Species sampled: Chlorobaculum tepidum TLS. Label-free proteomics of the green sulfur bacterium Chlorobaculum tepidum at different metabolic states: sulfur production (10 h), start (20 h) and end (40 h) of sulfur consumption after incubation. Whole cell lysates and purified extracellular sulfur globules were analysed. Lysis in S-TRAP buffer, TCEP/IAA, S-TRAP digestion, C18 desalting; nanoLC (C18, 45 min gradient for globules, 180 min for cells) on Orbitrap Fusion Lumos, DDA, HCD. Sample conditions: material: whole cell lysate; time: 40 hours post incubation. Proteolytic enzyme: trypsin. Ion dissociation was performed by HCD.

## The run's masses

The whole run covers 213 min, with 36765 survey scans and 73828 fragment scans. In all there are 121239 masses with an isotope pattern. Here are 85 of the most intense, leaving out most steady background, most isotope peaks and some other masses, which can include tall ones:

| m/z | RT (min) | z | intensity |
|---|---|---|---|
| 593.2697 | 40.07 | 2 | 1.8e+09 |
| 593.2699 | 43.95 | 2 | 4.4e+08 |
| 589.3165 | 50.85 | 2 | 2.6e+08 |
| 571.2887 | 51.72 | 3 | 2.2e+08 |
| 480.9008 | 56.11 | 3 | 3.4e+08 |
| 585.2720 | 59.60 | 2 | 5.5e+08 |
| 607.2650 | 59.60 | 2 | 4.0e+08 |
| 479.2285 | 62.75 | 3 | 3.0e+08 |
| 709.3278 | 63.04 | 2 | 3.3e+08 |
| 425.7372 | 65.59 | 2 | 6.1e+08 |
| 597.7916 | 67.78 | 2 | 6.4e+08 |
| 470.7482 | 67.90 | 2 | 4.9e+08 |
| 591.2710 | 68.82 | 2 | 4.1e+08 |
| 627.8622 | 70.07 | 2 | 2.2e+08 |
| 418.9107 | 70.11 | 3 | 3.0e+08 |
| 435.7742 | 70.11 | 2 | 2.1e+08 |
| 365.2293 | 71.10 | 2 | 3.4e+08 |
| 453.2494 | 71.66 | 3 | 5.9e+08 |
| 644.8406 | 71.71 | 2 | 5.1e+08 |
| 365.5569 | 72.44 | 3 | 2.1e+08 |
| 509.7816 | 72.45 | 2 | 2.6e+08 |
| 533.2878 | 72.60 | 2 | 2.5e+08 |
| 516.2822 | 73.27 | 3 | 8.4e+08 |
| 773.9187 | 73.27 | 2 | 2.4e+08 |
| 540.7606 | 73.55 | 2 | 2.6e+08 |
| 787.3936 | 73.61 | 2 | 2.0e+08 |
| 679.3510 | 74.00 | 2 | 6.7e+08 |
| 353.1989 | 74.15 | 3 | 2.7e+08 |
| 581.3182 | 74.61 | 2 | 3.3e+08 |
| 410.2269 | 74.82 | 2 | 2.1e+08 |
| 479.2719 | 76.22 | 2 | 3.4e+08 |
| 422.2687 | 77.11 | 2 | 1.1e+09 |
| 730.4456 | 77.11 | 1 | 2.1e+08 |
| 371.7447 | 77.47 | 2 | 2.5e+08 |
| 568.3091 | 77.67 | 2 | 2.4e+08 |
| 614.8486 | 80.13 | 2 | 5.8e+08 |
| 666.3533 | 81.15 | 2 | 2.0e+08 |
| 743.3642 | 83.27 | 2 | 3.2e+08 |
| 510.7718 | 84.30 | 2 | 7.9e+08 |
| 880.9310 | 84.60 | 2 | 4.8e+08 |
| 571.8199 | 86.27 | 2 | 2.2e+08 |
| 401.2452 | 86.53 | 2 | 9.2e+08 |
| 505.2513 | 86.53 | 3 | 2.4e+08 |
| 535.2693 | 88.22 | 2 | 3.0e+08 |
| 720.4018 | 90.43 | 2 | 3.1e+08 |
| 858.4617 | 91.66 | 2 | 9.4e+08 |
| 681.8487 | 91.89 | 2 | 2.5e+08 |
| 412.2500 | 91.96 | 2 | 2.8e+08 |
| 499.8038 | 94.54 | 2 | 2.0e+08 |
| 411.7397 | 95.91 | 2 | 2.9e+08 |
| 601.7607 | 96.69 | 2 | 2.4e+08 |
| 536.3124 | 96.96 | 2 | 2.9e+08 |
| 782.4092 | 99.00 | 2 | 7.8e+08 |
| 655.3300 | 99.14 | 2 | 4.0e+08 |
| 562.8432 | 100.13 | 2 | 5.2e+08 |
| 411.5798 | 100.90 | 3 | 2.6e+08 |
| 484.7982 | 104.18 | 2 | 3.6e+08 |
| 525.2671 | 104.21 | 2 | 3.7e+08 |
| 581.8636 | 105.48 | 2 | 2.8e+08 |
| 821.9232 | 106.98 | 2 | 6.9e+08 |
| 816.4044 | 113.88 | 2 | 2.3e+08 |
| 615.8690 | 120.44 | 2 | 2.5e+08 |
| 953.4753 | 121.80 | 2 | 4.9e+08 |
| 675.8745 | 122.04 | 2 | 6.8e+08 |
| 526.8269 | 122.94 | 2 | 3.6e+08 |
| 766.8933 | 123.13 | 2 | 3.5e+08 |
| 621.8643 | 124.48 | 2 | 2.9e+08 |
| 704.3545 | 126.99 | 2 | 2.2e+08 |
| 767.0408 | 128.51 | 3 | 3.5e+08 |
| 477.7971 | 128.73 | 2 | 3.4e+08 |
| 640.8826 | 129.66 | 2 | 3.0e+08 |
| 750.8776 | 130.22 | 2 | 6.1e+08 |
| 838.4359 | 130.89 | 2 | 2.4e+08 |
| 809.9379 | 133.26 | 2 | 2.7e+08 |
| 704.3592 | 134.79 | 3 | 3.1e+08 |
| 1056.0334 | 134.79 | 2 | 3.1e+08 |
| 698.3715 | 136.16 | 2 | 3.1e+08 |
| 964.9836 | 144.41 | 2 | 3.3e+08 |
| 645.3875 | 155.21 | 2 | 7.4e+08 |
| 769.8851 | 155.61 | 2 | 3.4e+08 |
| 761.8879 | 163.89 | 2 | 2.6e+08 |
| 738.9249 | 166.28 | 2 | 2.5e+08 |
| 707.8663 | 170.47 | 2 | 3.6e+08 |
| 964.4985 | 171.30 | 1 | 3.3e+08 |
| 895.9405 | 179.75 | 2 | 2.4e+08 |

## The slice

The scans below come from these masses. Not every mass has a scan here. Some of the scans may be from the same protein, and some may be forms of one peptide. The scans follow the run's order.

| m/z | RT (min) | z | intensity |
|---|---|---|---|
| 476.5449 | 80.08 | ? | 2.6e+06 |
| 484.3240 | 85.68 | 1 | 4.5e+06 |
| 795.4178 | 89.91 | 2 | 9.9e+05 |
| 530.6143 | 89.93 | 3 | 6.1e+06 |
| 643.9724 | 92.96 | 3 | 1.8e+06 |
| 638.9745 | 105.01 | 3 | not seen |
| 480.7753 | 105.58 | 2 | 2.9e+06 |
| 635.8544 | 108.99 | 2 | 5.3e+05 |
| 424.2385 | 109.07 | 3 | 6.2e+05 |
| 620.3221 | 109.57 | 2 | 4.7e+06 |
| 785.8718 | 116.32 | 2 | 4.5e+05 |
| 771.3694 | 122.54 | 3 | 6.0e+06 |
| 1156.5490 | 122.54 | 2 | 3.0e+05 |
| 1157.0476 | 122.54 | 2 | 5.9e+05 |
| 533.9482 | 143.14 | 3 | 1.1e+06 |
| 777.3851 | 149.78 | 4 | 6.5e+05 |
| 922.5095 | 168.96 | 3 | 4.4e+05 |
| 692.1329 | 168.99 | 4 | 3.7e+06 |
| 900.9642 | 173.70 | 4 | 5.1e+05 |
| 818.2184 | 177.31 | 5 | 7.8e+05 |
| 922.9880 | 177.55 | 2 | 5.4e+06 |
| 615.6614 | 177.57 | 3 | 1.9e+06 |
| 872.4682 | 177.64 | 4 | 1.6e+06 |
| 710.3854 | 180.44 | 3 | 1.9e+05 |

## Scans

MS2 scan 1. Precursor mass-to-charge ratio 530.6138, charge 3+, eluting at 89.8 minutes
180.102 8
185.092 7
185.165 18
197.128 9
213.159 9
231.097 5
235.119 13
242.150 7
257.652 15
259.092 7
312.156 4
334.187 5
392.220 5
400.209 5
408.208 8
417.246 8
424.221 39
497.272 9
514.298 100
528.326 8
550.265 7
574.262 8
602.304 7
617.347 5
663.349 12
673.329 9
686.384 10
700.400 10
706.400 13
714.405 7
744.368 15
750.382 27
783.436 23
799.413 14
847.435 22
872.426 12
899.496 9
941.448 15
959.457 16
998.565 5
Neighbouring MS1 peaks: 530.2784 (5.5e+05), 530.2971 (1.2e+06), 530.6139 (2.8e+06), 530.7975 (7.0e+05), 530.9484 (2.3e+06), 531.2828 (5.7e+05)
Assignment: EEVPHVAQSVPLER (90%)
Protein: site-specific DNA-methyltransferase (adenine-specific) (hsdM-2, Q8KBA8)
Fragment ions:
197.128  int. VP
231.097  a2
235.119  int. PH
257.652  y4(2+)
259.092  b2
334.187  int. VPH
417.246  y3
497.272  y4-NH3
514.298  y4
574.262  b5-H2O
673.329  b6-H2O
700.400  y6
744.368  b7-H2O
872.426  b8-H2O
899.496  y8
959.457  b9-H2O
998.565  y9
Probably co-isolated: IVPSLEM[Oxidation]VR, 2+, precursor 530.30. Ions: b2 213.159, y4 550.265, y5 663.349, y6 750.382, y7 847.435

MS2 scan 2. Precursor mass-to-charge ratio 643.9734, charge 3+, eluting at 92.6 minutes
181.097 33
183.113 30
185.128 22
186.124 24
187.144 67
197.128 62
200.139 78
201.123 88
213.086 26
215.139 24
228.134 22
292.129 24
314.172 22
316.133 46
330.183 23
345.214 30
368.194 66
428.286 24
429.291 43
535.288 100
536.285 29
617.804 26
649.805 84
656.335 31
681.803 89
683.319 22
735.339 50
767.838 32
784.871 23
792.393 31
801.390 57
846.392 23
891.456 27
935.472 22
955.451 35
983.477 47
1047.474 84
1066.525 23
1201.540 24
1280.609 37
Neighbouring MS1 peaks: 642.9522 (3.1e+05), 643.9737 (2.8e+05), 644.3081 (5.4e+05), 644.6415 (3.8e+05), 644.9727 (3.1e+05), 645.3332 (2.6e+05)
Assignment: VTPVGNPAM[Oxidation]PMHM[Oxidation]PFGSK (35%); VTPVGNPAM[Oxidation]PM[Oxidation]HMPFGSK (25%)
Protein: Peroxiredoxin family protein (CT0861, Q8KE31), if the peptide is right
Fragment ions under the best match:
183.113  b2-H2O
201.123  b2
292.129  int. FGS
316.133  int. PAM[Oxidation]
368.194  int. PVGN
535.288  y5
536.285  int. PVGNPA
649.805  y12-CH4SO(2+)
681.803  y12(2+)
983.477  y9-CH4SO
1047.474  y9

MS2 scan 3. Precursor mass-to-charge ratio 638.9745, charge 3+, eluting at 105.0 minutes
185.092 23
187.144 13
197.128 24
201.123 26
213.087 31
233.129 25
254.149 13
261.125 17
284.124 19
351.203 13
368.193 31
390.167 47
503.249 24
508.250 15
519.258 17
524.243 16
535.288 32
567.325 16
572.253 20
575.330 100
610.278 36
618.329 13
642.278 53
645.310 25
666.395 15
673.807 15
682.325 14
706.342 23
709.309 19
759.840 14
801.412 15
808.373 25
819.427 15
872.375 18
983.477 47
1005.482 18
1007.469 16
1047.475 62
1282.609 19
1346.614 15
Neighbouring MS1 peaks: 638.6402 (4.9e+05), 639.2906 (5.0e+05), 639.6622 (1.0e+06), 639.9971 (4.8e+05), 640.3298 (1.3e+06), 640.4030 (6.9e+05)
Assignment: VTPVGNPAMPMHM[Oxidation]PFGSK at M+1 (85%)
Protein: Peroxiredoxin family protein (CT0861, Q8KE31)
Fragment ions:
201.123  b2
524.243  y9(2+)
535.288  y5
618.329  y6-CH4SO
673.807  y12(2+)
682.325  y6
983.477  y9-CH4SO
1047.475  y9
1282.609  y12-CH4SO
1346.614  y12

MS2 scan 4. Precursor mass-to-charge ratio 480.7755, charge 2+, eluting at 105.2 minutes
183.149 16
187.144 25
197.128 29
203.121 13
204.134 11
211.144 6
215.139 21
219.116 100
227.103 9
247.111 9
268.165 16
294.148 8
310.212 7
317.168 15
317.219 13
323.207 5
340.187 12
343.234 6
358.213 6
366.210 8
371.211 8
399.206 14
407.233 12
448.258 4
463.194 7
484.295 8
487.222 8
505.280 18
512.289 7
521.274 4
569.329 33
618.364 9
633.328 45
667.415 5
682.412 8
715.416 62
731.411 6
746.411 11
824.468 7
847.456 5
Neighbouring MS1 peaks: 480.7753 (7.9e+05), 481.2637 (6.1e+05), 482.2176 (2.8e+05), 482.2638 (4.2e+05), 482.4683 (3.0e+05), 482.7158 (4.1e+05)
Assignment: LTLPELM[Oxidation]K (99%)
Protein: Oxidoreductase, short-chain dehydrogenase/reductase family (CT1308, Q8KCV2)
Fragment ions:
187.144  a2
197.128  b2-H2O
215.139  b2
294.148  y2
310.212  b3-H2O
317.168  y5(2+)
340.187  int. LPE
343.234  y3-CH4SO
407.233  y3
487.222  int. PELM[Oxidation]
569.329  y5-CH4SO
633.328  y5
682.412  y6-CH4SO
746.411  y6
847.456  y7
Probably co-isolated: M[Oxidation]VPLGMLGK, 2+, precursor 481.26. Ions: y2 204.134, b2 247.111, y3 317.219, y4 448.258, y5 505.280, y6 618.364, y7 715.416

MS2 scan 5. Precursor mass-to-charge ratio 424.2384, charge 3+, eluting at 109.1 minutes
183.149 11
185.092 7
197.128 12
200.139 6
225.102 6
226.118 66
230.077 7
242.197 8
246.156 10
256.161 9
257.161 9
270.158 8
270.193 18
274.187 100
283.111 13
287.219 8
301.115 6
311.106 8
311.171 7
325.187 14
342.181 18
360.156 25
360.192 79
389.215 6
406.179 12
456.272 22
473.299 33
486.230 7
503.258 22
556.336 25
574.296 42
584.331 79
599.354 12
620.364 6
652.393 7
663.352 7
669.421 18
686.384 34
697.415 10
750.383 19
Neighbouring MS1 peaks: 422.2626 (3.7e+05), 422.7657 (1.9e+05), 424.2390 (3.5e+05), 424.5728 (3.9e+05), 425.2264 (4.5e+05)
Assignment: RIWQIANDVR (99%)
Protein: site-specific DNA-methyltransferase (adenine-specific) (hsdM-2, Q8KBA8)
Fragment ions:
242.197  a2
257.161  y2-NH3
270.193  b2
274.187  y2
301.115  int. AND
389.215  y3
456.272  b3
486.230  y4-NH3
503.258  y4
556.336  a4
574.296  y5
584.331  b4
669.421  a5
697.415  b5

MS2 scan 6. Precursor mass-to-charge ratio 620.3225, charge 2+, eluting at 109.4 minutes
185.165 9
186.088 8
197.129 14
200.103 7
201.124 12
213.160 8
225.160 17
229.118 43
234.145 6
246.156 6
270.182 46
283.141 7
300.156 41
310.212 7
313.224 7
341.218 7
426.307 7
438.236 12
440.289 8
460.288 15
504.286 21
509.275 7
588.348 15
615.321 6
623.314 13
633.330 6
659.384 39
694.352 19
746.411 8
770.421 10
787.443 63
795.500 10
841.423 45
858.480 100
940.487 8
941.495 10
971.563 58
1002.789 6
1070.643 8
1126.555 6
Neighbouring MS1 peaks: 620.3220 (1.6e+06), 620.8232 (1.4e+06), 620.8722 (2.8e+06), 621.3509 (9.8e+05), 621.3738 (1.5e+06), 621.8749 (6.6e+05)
Assignment: LDAVFANAGFSK (99%)
Protein: Oxidoreductase, short-chain dehydrogenase/reductase family (CT1308, Q8KCV2)
Fragment ions:
201.124  a2
229.118  b2
234.145  y2
300.156  b3
438.236  y4
509.275  y5
623.314  y6
694.352  y7
841.423  y8
940.487  y9
1126.555  y11
Probably co-isolated: GLVLAQAQTLAR, 2+, precursor 620.87. Ions: y2 246.156, b3 270.182, y4 460.288, y5 588.348, y6 659.384, y7 787.443, y8 858.480, y9 971.563

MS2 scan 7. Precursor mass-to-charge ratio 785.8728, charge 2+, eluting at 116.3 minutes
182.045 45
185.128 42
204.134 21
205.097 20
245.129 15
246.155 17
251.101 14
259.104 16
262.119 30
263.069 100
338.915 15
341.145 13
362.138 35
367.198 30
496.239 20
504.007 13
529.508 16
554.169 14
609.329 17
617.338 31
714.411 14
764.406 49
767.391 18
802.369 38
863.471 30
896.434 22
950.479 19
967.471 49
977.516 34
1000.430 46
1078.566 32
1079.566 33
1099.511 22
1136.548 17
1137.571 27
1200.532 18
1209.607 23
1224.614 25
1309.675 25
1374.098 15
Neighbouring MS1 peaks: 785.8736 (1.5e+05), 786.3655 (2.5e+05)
Assignment: DM[Oxidation]VMTNVFGAAATAR (99%)
Protein: Oxidoreductase, short-chain dehydrogenase/reductase family (CT1308, Q8KCV2)
Fragment ions:
246.155  y2
263.069  b2
362.138  b3
617.338  y7
764.406  y8
863.471  y9
977.516  y10
1078.566  y11
1079.566  y11 13C
1209.607  y12
Probably co-isolated: LAYSGIAESAIEYGK, 2+, precursor 786.40. Ions: b2 185.128, y2 204.134, y3 367.198, y4 496.239, y7 767.391, y8 896.434, y9 967.471, y11 1137.571, y12 1224.614

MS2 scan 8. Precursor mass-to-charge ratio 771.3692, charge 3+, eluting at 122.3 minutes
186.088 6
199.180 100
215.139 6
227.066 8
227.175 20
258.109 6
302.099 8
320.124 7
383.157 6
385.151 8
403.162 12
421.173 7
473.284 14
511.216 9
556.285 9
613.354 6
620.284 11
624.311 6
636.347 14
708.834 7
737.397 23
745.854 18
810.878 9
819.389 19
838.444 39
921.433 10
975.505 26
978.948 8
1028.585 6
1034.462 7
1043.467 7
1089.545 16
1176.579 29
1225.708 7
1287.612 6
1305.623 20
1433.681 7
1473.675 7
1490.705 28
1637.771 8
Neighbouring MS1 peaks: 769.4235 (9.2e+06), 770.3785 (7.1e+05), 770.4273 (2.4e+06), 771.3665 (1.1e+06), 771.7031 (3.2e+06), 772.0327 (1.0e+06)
Assignment: LIEDGFFGQESNHTTYNLAR (99%)
Protein: site-specific DNA-methyltransferase (adenine-specific) (hsdM-2, Q8KBA8)
Fragment ions:
186.088  int. GQ
199.180  a2
227.175  b2
258.109  int. QE
302.099  int. EDG
320.124  int. DGF
473.284  y4
636.347  y5
708.834  y12-NH3(2+)
737.397  y6
745.854  y13(2+)
810.878  y14-NH3(2+)
819.389  y14(2+)
838.444  y7
921.433  y16(2+)
975.505  y8
978.948  y17(2+)
1034.462  y18-H2O(2+)
1043.467  y18(2+)
1089.545  y9
1176.579  y10
1287.612  y11-H2O
1305.623  y11
1433.681  y12
1473.675  y13-NH3
1490.705  y13
1637.771  y14

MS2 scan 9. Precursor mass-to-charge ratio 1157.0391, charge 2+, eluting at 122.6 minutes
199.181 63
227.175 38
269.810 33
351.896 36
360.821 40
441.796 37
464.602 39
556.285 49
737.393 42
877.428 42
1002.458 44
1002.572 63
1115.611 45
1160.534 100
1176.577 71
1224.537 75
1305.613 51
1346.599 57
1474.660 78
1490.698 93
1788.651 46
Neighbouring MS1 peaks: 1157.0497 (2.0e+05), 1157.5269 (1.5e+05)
Assignment: LIEDGFFGQESNHTTYNLAR at M+1 (75%); LIEDGFFGQ[Deamidated]ESNHTTYNLAR (15%)
Protein: site-specific DNA-methyltransferase (adenine-specific) (hsdM-2, Q8KBA8)
Fragment ions under the best match:
199.181  a2
227.175  b2
737.393  y6
1176.577  y10
1305.613  y11
1474.660  b13
1490.698  y13

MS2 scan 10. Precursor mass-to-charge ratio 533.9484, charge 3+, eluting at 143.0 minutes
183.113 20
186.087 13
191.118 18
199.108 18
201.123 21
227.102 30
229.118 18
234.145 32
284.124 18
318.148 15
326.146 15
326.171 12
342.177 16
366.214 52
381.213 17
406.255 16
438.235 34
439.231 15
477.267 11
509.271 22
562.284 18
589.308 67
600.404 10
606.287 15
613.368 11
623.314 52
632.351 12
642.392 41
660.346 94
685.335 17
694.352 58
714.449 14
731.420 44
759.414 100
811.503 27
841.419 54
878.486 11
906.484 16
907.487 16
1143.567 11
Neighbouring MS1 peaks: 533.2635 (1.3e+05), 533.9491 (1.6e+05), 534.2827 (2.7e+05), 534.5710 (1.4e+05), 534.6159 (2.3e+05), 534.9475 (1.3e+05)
Against scan 6, this peptide measures about 360.19 Da heavier. The peaks in common include that scan's y2, y4, y5, y6, y7 and y8. Moved by the same mass: that scan's b2 to 589.308 (b5 here), b3 to 660.346 (b6 here).
Assignment: FGRLDAVFANAGFSK (99%)
Protein: Oxidoreductase, short-chain dehydrogenase/reductase family (CT1308, Q8KCV2)
Fragment ions:
186.087  int. AN
201.123  int. LD-CO
229.118  int. LD
234.145  y2
381.213  y3
438.235  y4
509.271  y5
589.308  b5
606.287  y6-NH3
623.314  y6
632.351  a6
660.346  b6
694.352  y7
731.420  a7
759.414  b7
841.419  y8
878.486  a8
906.484  b8
907.487  b8 13C

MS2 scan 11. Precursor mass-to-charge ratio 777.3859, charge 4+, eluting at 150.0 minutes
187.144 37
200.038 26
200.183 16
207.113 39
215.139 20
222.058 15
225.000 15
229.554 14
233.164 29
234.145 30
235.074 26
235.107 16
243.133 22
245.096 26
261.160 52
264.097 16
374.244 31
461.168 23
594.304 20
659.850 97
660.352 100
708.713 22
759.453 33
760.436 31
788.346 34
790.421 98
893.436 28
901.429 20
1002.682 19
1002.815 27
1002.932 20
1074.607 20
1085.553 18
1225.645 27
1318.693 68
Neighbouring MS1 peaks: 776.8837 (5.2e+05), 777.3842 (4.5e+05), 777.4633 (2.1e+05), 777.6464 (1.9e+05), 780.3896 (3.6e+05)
Assignment: not identified

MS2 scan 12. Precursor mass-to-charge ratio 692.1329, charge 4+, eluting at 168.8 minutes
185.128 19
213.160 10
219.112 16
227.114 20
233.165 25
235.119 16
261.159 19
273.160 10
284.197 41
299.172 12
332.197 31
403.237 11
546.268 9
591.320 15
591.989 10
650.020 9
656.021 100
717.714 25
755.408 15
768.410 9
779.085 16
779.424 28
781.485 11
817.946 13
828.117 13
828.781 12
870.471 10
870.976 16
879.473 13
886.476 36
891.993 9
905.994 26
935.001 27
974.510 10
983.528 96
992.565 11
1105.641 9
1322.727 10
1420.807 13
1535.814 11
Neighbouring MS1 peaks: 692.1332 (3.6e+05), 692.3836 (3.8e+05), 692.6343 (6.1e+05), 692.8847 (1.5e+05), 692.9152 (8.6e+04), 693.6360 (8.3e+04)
Assignment: AVLFALGQPPHVDVSEIIIRPTGQAH (98%)
Protein: Oxidoreductase, short-chain dehydrogenase/reductase family (CT1308, Q8KCV2)
Fragment ions:
185.128  int. AL
213.160  int. VL
219.112  int. FA
227.114  y2
233.165  int. LF-CO
235.119  int. PH
261.159  int. LF
284.197  b3
299.172  int. LGQ
332.197  int. LFA
546.268  int. PPHVD
591.320  y16(3+)
656.021  y18(3+)
717.714  y20(3+)
755.408  y21(3+)
768.410  y14(2+)
779.085  y22(3+)
779.424  y22(3+) 13C
817.946  y15(2+)
828.117  y23(3+)
879.473  y8
886.476  y16(2+)
935.001  y17(2+)
983.528  y18(2+)
992.565  y9
1105.641  y10
1535.814  y14

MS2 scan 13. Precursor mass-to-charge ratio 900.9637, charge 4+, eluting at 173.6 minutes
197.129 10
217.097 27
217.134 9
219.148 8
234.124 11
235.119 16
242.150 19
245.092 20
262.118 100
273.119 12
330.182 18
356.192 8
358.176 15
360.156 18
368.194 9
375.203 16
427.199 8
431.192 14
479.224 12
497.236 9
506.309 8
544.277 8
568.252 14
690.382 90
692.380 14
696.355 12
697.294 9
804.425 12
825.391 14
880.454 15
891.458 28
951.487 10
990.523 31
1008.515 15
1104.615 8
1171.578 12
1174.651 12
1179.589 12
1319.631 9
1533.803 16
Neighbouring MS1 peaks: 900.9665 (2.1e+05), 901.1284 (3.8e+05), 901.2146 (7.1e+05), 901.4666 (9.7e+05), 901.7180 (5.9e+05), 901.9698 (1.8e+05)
Assignment: FNIQLGNTLLEPHFADEKPFDAIVSNPPYSVK (90%)
Protein: site-specific DNA-methyltransferase (adenine-specific) (hsdM-2, Q8KBA8)
Fragment ions:
234.124  a2
235.119  int. PH
242.150  int. IQ
245.092  b2-NH3
262.118  b2
273.119  int. GNT
356.192  int. NIQ
358.176  b3-NH3
360.156  int. PFD
375.203  b3
431.192  int. PFDA
544.277  int. PFDAI
568.252  int. PHFAD
690.382  y6
697.294  int. PHFADE
804.425  y7
891.458  y8
990.523  y9
1174.651  y11
1179.589  y21(2+)
1533.803  y14
Probably co-isolated: FVPEENIIVGNVAFYGATSGEAFIR, 3+, precursor 900.79. Ions: y4 506.309, y8 880.454, y9 951.487, y10 1008.515, y11 1171.578

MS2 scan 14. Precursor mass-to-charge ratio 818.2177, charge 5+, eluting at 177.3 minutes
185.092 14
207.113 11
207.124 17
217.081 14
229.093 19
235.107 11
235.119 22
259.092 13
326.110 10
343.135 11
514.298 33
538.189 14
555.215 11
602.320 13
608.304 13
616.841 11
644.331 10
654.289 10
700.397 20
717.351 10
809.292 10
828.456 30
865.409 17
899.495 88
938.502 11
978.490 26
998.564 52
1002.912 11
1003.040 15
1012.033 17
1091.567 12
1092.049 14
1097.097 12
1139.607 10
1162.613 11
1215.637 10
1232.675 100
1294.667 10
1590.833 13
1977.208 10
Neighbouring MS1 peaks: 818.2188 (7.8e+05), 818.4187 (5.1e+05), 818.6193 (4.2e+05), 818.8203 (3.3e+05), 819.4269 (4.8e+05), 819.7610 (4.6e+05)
Assignment: ETNNNVLLDEHIEQIMAVFASKEEVPHVAQSVPLER at M+1 (90%)
Protein: site-specific DNA-methyltransferase (adenine-specific) (hsdM-2, Q8KBA8)
Fragment ions:
207.124  int. PH-CO
229.093  int. NN
235.119  int. PH
259.092  int. EE
343.135  int. NNN
514.298  y4
555.215  b5-H2O
602.320  y16(3+)
616.841  y11(2+)
654.289  b6-H2O
700.397  y6
828.456  y7
899.495  y8
938.502  y17(2+)
998.564  y9
1012.033  y18(2+)
1097.097  y20(2+)
1162.613  y21(2+)
1215.637  y11-NH3
1232.675  y11

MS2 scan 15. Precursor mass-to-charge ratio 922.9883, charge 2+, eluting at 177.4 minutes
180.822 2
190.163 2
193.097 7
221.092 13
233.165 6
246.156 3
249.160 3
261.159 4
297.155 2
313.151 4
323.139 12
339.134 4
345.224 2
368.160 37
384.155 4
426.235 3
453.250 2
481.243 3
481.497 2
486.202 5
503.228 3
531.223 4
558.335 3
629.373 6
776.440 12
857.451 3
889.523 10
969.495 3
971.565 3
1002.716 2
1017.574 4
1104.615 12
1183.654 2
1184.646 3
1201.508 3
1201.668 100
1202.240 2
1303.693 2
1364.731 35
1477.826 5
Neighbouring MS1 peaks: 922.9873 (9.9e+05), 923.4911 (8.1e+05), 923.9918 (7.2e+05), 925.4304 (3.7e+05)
Assignment: GYFIYPSQLFANVVAR (99%)
Protein: site-specific DNA-methyltransferase (adenine-specific) (hsdM-2, Q8KBA8)
Fragment ions:
193.097  a2
221.092  b2
233.165  int. FI-CO
246.156  y2
261.159  int. FI
313.151  int. PSQ
345.224  y3
368.160  b3
426.235  int. PSQL
453.250  a4
481.243  b4
558.335  y5
629.373  y6
776.440  y7
889.523  y8
1017.574  y9
1104.615  y10
1183.654  y11-H2O
1184.646  y11-NH3
1201.668  y11
1364.731  y12
1477.826  y13

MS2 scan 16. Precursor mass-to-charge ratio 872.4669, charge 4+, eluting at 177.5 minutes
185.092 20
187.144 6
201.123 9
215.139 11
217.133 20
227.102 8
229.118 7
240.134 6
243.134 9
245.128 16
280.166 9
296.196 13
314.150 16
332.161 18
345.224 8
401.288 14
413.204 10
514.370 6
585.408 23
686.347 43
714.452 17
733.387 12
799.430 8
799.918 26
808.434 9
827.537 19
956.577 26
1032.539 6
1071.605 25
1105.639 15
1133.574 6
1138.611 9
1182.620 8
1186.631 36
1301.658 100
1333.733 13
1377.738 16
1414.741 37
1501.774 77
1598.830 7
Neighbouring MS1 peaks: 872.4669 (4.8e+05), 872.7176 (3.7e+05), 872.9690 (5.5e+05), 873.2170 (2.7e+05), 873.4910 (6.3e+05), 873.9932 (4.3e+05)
Assignment: VTLVEPGIVDTPFWEGLQKPAAPELLPEDVAR (60%)
Protein: Oxidoreductase, short-chain dehydrogenase/reductase family (CT1308, Q8KCV2), if the peptide is right
Fragment ions:
201.123  b2
296.196  b3-H2O
345.224  y3
686.347  y6
799.430  y7
1138.611  y10
1377.738  y13

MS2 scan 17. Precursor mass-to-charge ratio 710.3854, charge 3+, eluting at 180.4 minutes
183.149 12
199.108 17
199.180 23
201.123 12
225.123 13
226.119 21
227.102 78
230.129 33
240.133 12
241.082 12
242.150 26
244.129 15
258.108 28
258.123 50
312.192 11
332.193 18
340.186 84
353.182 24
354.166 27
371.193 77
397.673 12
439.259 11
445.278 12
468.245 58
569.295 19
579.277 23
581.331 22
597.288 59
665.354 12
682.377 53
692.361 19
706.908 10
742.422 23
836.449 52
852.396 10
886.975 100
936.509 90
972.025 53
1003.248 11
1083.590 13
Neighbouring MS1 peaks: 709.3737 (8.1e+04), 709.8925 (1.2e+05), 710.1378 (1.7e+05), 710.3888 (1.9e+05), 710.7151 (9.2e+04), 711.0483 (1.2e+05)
Assignment: WAVTGMAQAIRNEVASLGVR (90%)
Protein: Oxidoreductase, short-chain dehydrogenase/reductase family (CT1308, Q8KCV2)
Fragment ions:
230.129  a2
258.123  b2
706.908  y13(2+)
742.422  y14(2+)
836.449  y16(2+)
886.975  y17(2+)
936.509  y18(2+)
972.025  y19(2+)
1083.590  y10-NH3

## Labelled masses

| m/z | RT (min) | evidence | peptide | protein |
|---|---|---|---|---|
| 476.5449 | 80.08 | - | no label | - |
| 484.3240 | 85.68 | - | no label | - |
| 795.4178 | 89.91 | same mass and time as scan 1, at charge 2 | EEVPHVAQSVPLER | hsdM-2 |
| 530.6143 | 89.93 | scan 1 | EEVPHVAQSVPLER | hsdM-2 |
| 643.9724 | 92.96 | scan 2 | VTPVGNPAM[Oxidation]PMHM[Oxidation]PFGSK (only a guess) | Peroxiredoxin family protein (Q8KE31), if the peptide is right |
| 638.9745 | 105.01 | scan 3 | VTPVGNPAMPMHM[Oxidation]PFGSK at M+1 | Peroxiredoxin family protein (Q8KE31) |
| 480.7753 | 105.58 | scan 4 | LTLPELM[Oxidation]K | Oxidoreductase, short-chain dehydrogenase/reductase family (Q8KCV2) |
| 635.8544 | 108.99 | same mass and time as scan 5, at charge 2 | RIWQIANDVR | hsdM-2 |
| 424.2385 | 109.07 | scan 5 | RIWQIANDVR | hsdM-2 |
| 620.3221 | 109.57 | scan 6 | LDAVFANAGFSK | Oxidoreductase, short-chain dehydrogenase/reductase family (Q8KCV2) |
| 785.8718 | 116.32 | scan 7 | DM[Oxidation]VMTNVFGAAATAR | Oxidoreductase, short-chain dehydrogenase/reductase family (Q8KCV2) |
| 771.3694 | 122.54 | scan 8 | LIEDGFFGQESNHTTYNLAR | hsdM-2 |
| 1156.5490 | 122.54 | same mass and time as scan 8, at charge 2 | LIEDGFFGQESNHTTYNLAR | hsdM-2 |
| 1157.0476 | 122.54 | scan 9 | LIEDGFFGQESNHTTYNLAR at M+1 (uncertain) | hsdM-2 |
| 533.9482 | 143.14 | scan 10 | FGRLDAVFANAGFSK | Oxidoreductase, short-chain dehydrogenase/reductase family (Q8KCV2) |
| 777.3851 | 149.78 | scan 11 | no label | - |
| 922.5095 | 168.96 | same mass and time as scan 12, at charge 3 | AVLFALGQPPHVDVSEIIIRPTGQAH | Oxidoreductase, short-chain dehydrogenase/reductase family (Q8KCV2) |
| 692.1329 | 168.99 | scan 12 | AVLFALGQPPHVDVSEIIIRPTGQAH | Oxidoreductase, short-chain dehydrogenase/reductase family (Q8KCV2) |
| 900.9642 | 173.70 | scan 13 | FNIQLGNTLLEPHFADEKPFDAIVSNPPYSVK | hsdM-2 |
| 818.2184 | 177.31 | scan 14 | ETNNNVLLDEHIEQIMAVFASKEEVPHVAQSVPLER at M+1 | hsdM-2 |
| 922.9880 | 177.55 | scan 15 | GYFIYPSQLFANVVAR | hsdM-2 |
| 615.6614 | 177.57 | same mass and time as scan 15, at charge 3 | GYFIYPSQLFANVVAR | hsdM-2 |
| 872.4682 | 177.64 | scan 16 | VTLVEPGIVDTPFWEGLQKPAAPELLPEDVAR (uncertain) | Oxidoreductase, short-chain dehydrogenase/reductase family (Q8KCV2), if the peptide is right |
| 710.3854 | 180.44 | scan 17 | WAVTGMAQAIRNEVASLGVR | Oxidoreductase, short-chain dehydrogenase/reductase family (Q8KCV2) |

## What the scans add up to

- Scans 1, 5, 8, 9, 13, 14 and 15: 6 peptides of site-specific DNA-methyltransferase (adenine-specific) (hsdM-2, Q8KBA8). These scans cover residues 13-22, 81-96, 243-262, 275-306 and 423-458 of its 518 residues.
- Scans 4, 6, 7, 10, 12 and 17: 6 peptides of Oxidoreductase, short-chain dehydrogenase/reductase family (CT1308, Q8KCV2). These scans cover residues 80-94, 110-132, 159-178 and 211-236 of its 236 residues. Scan 16 may belong here too.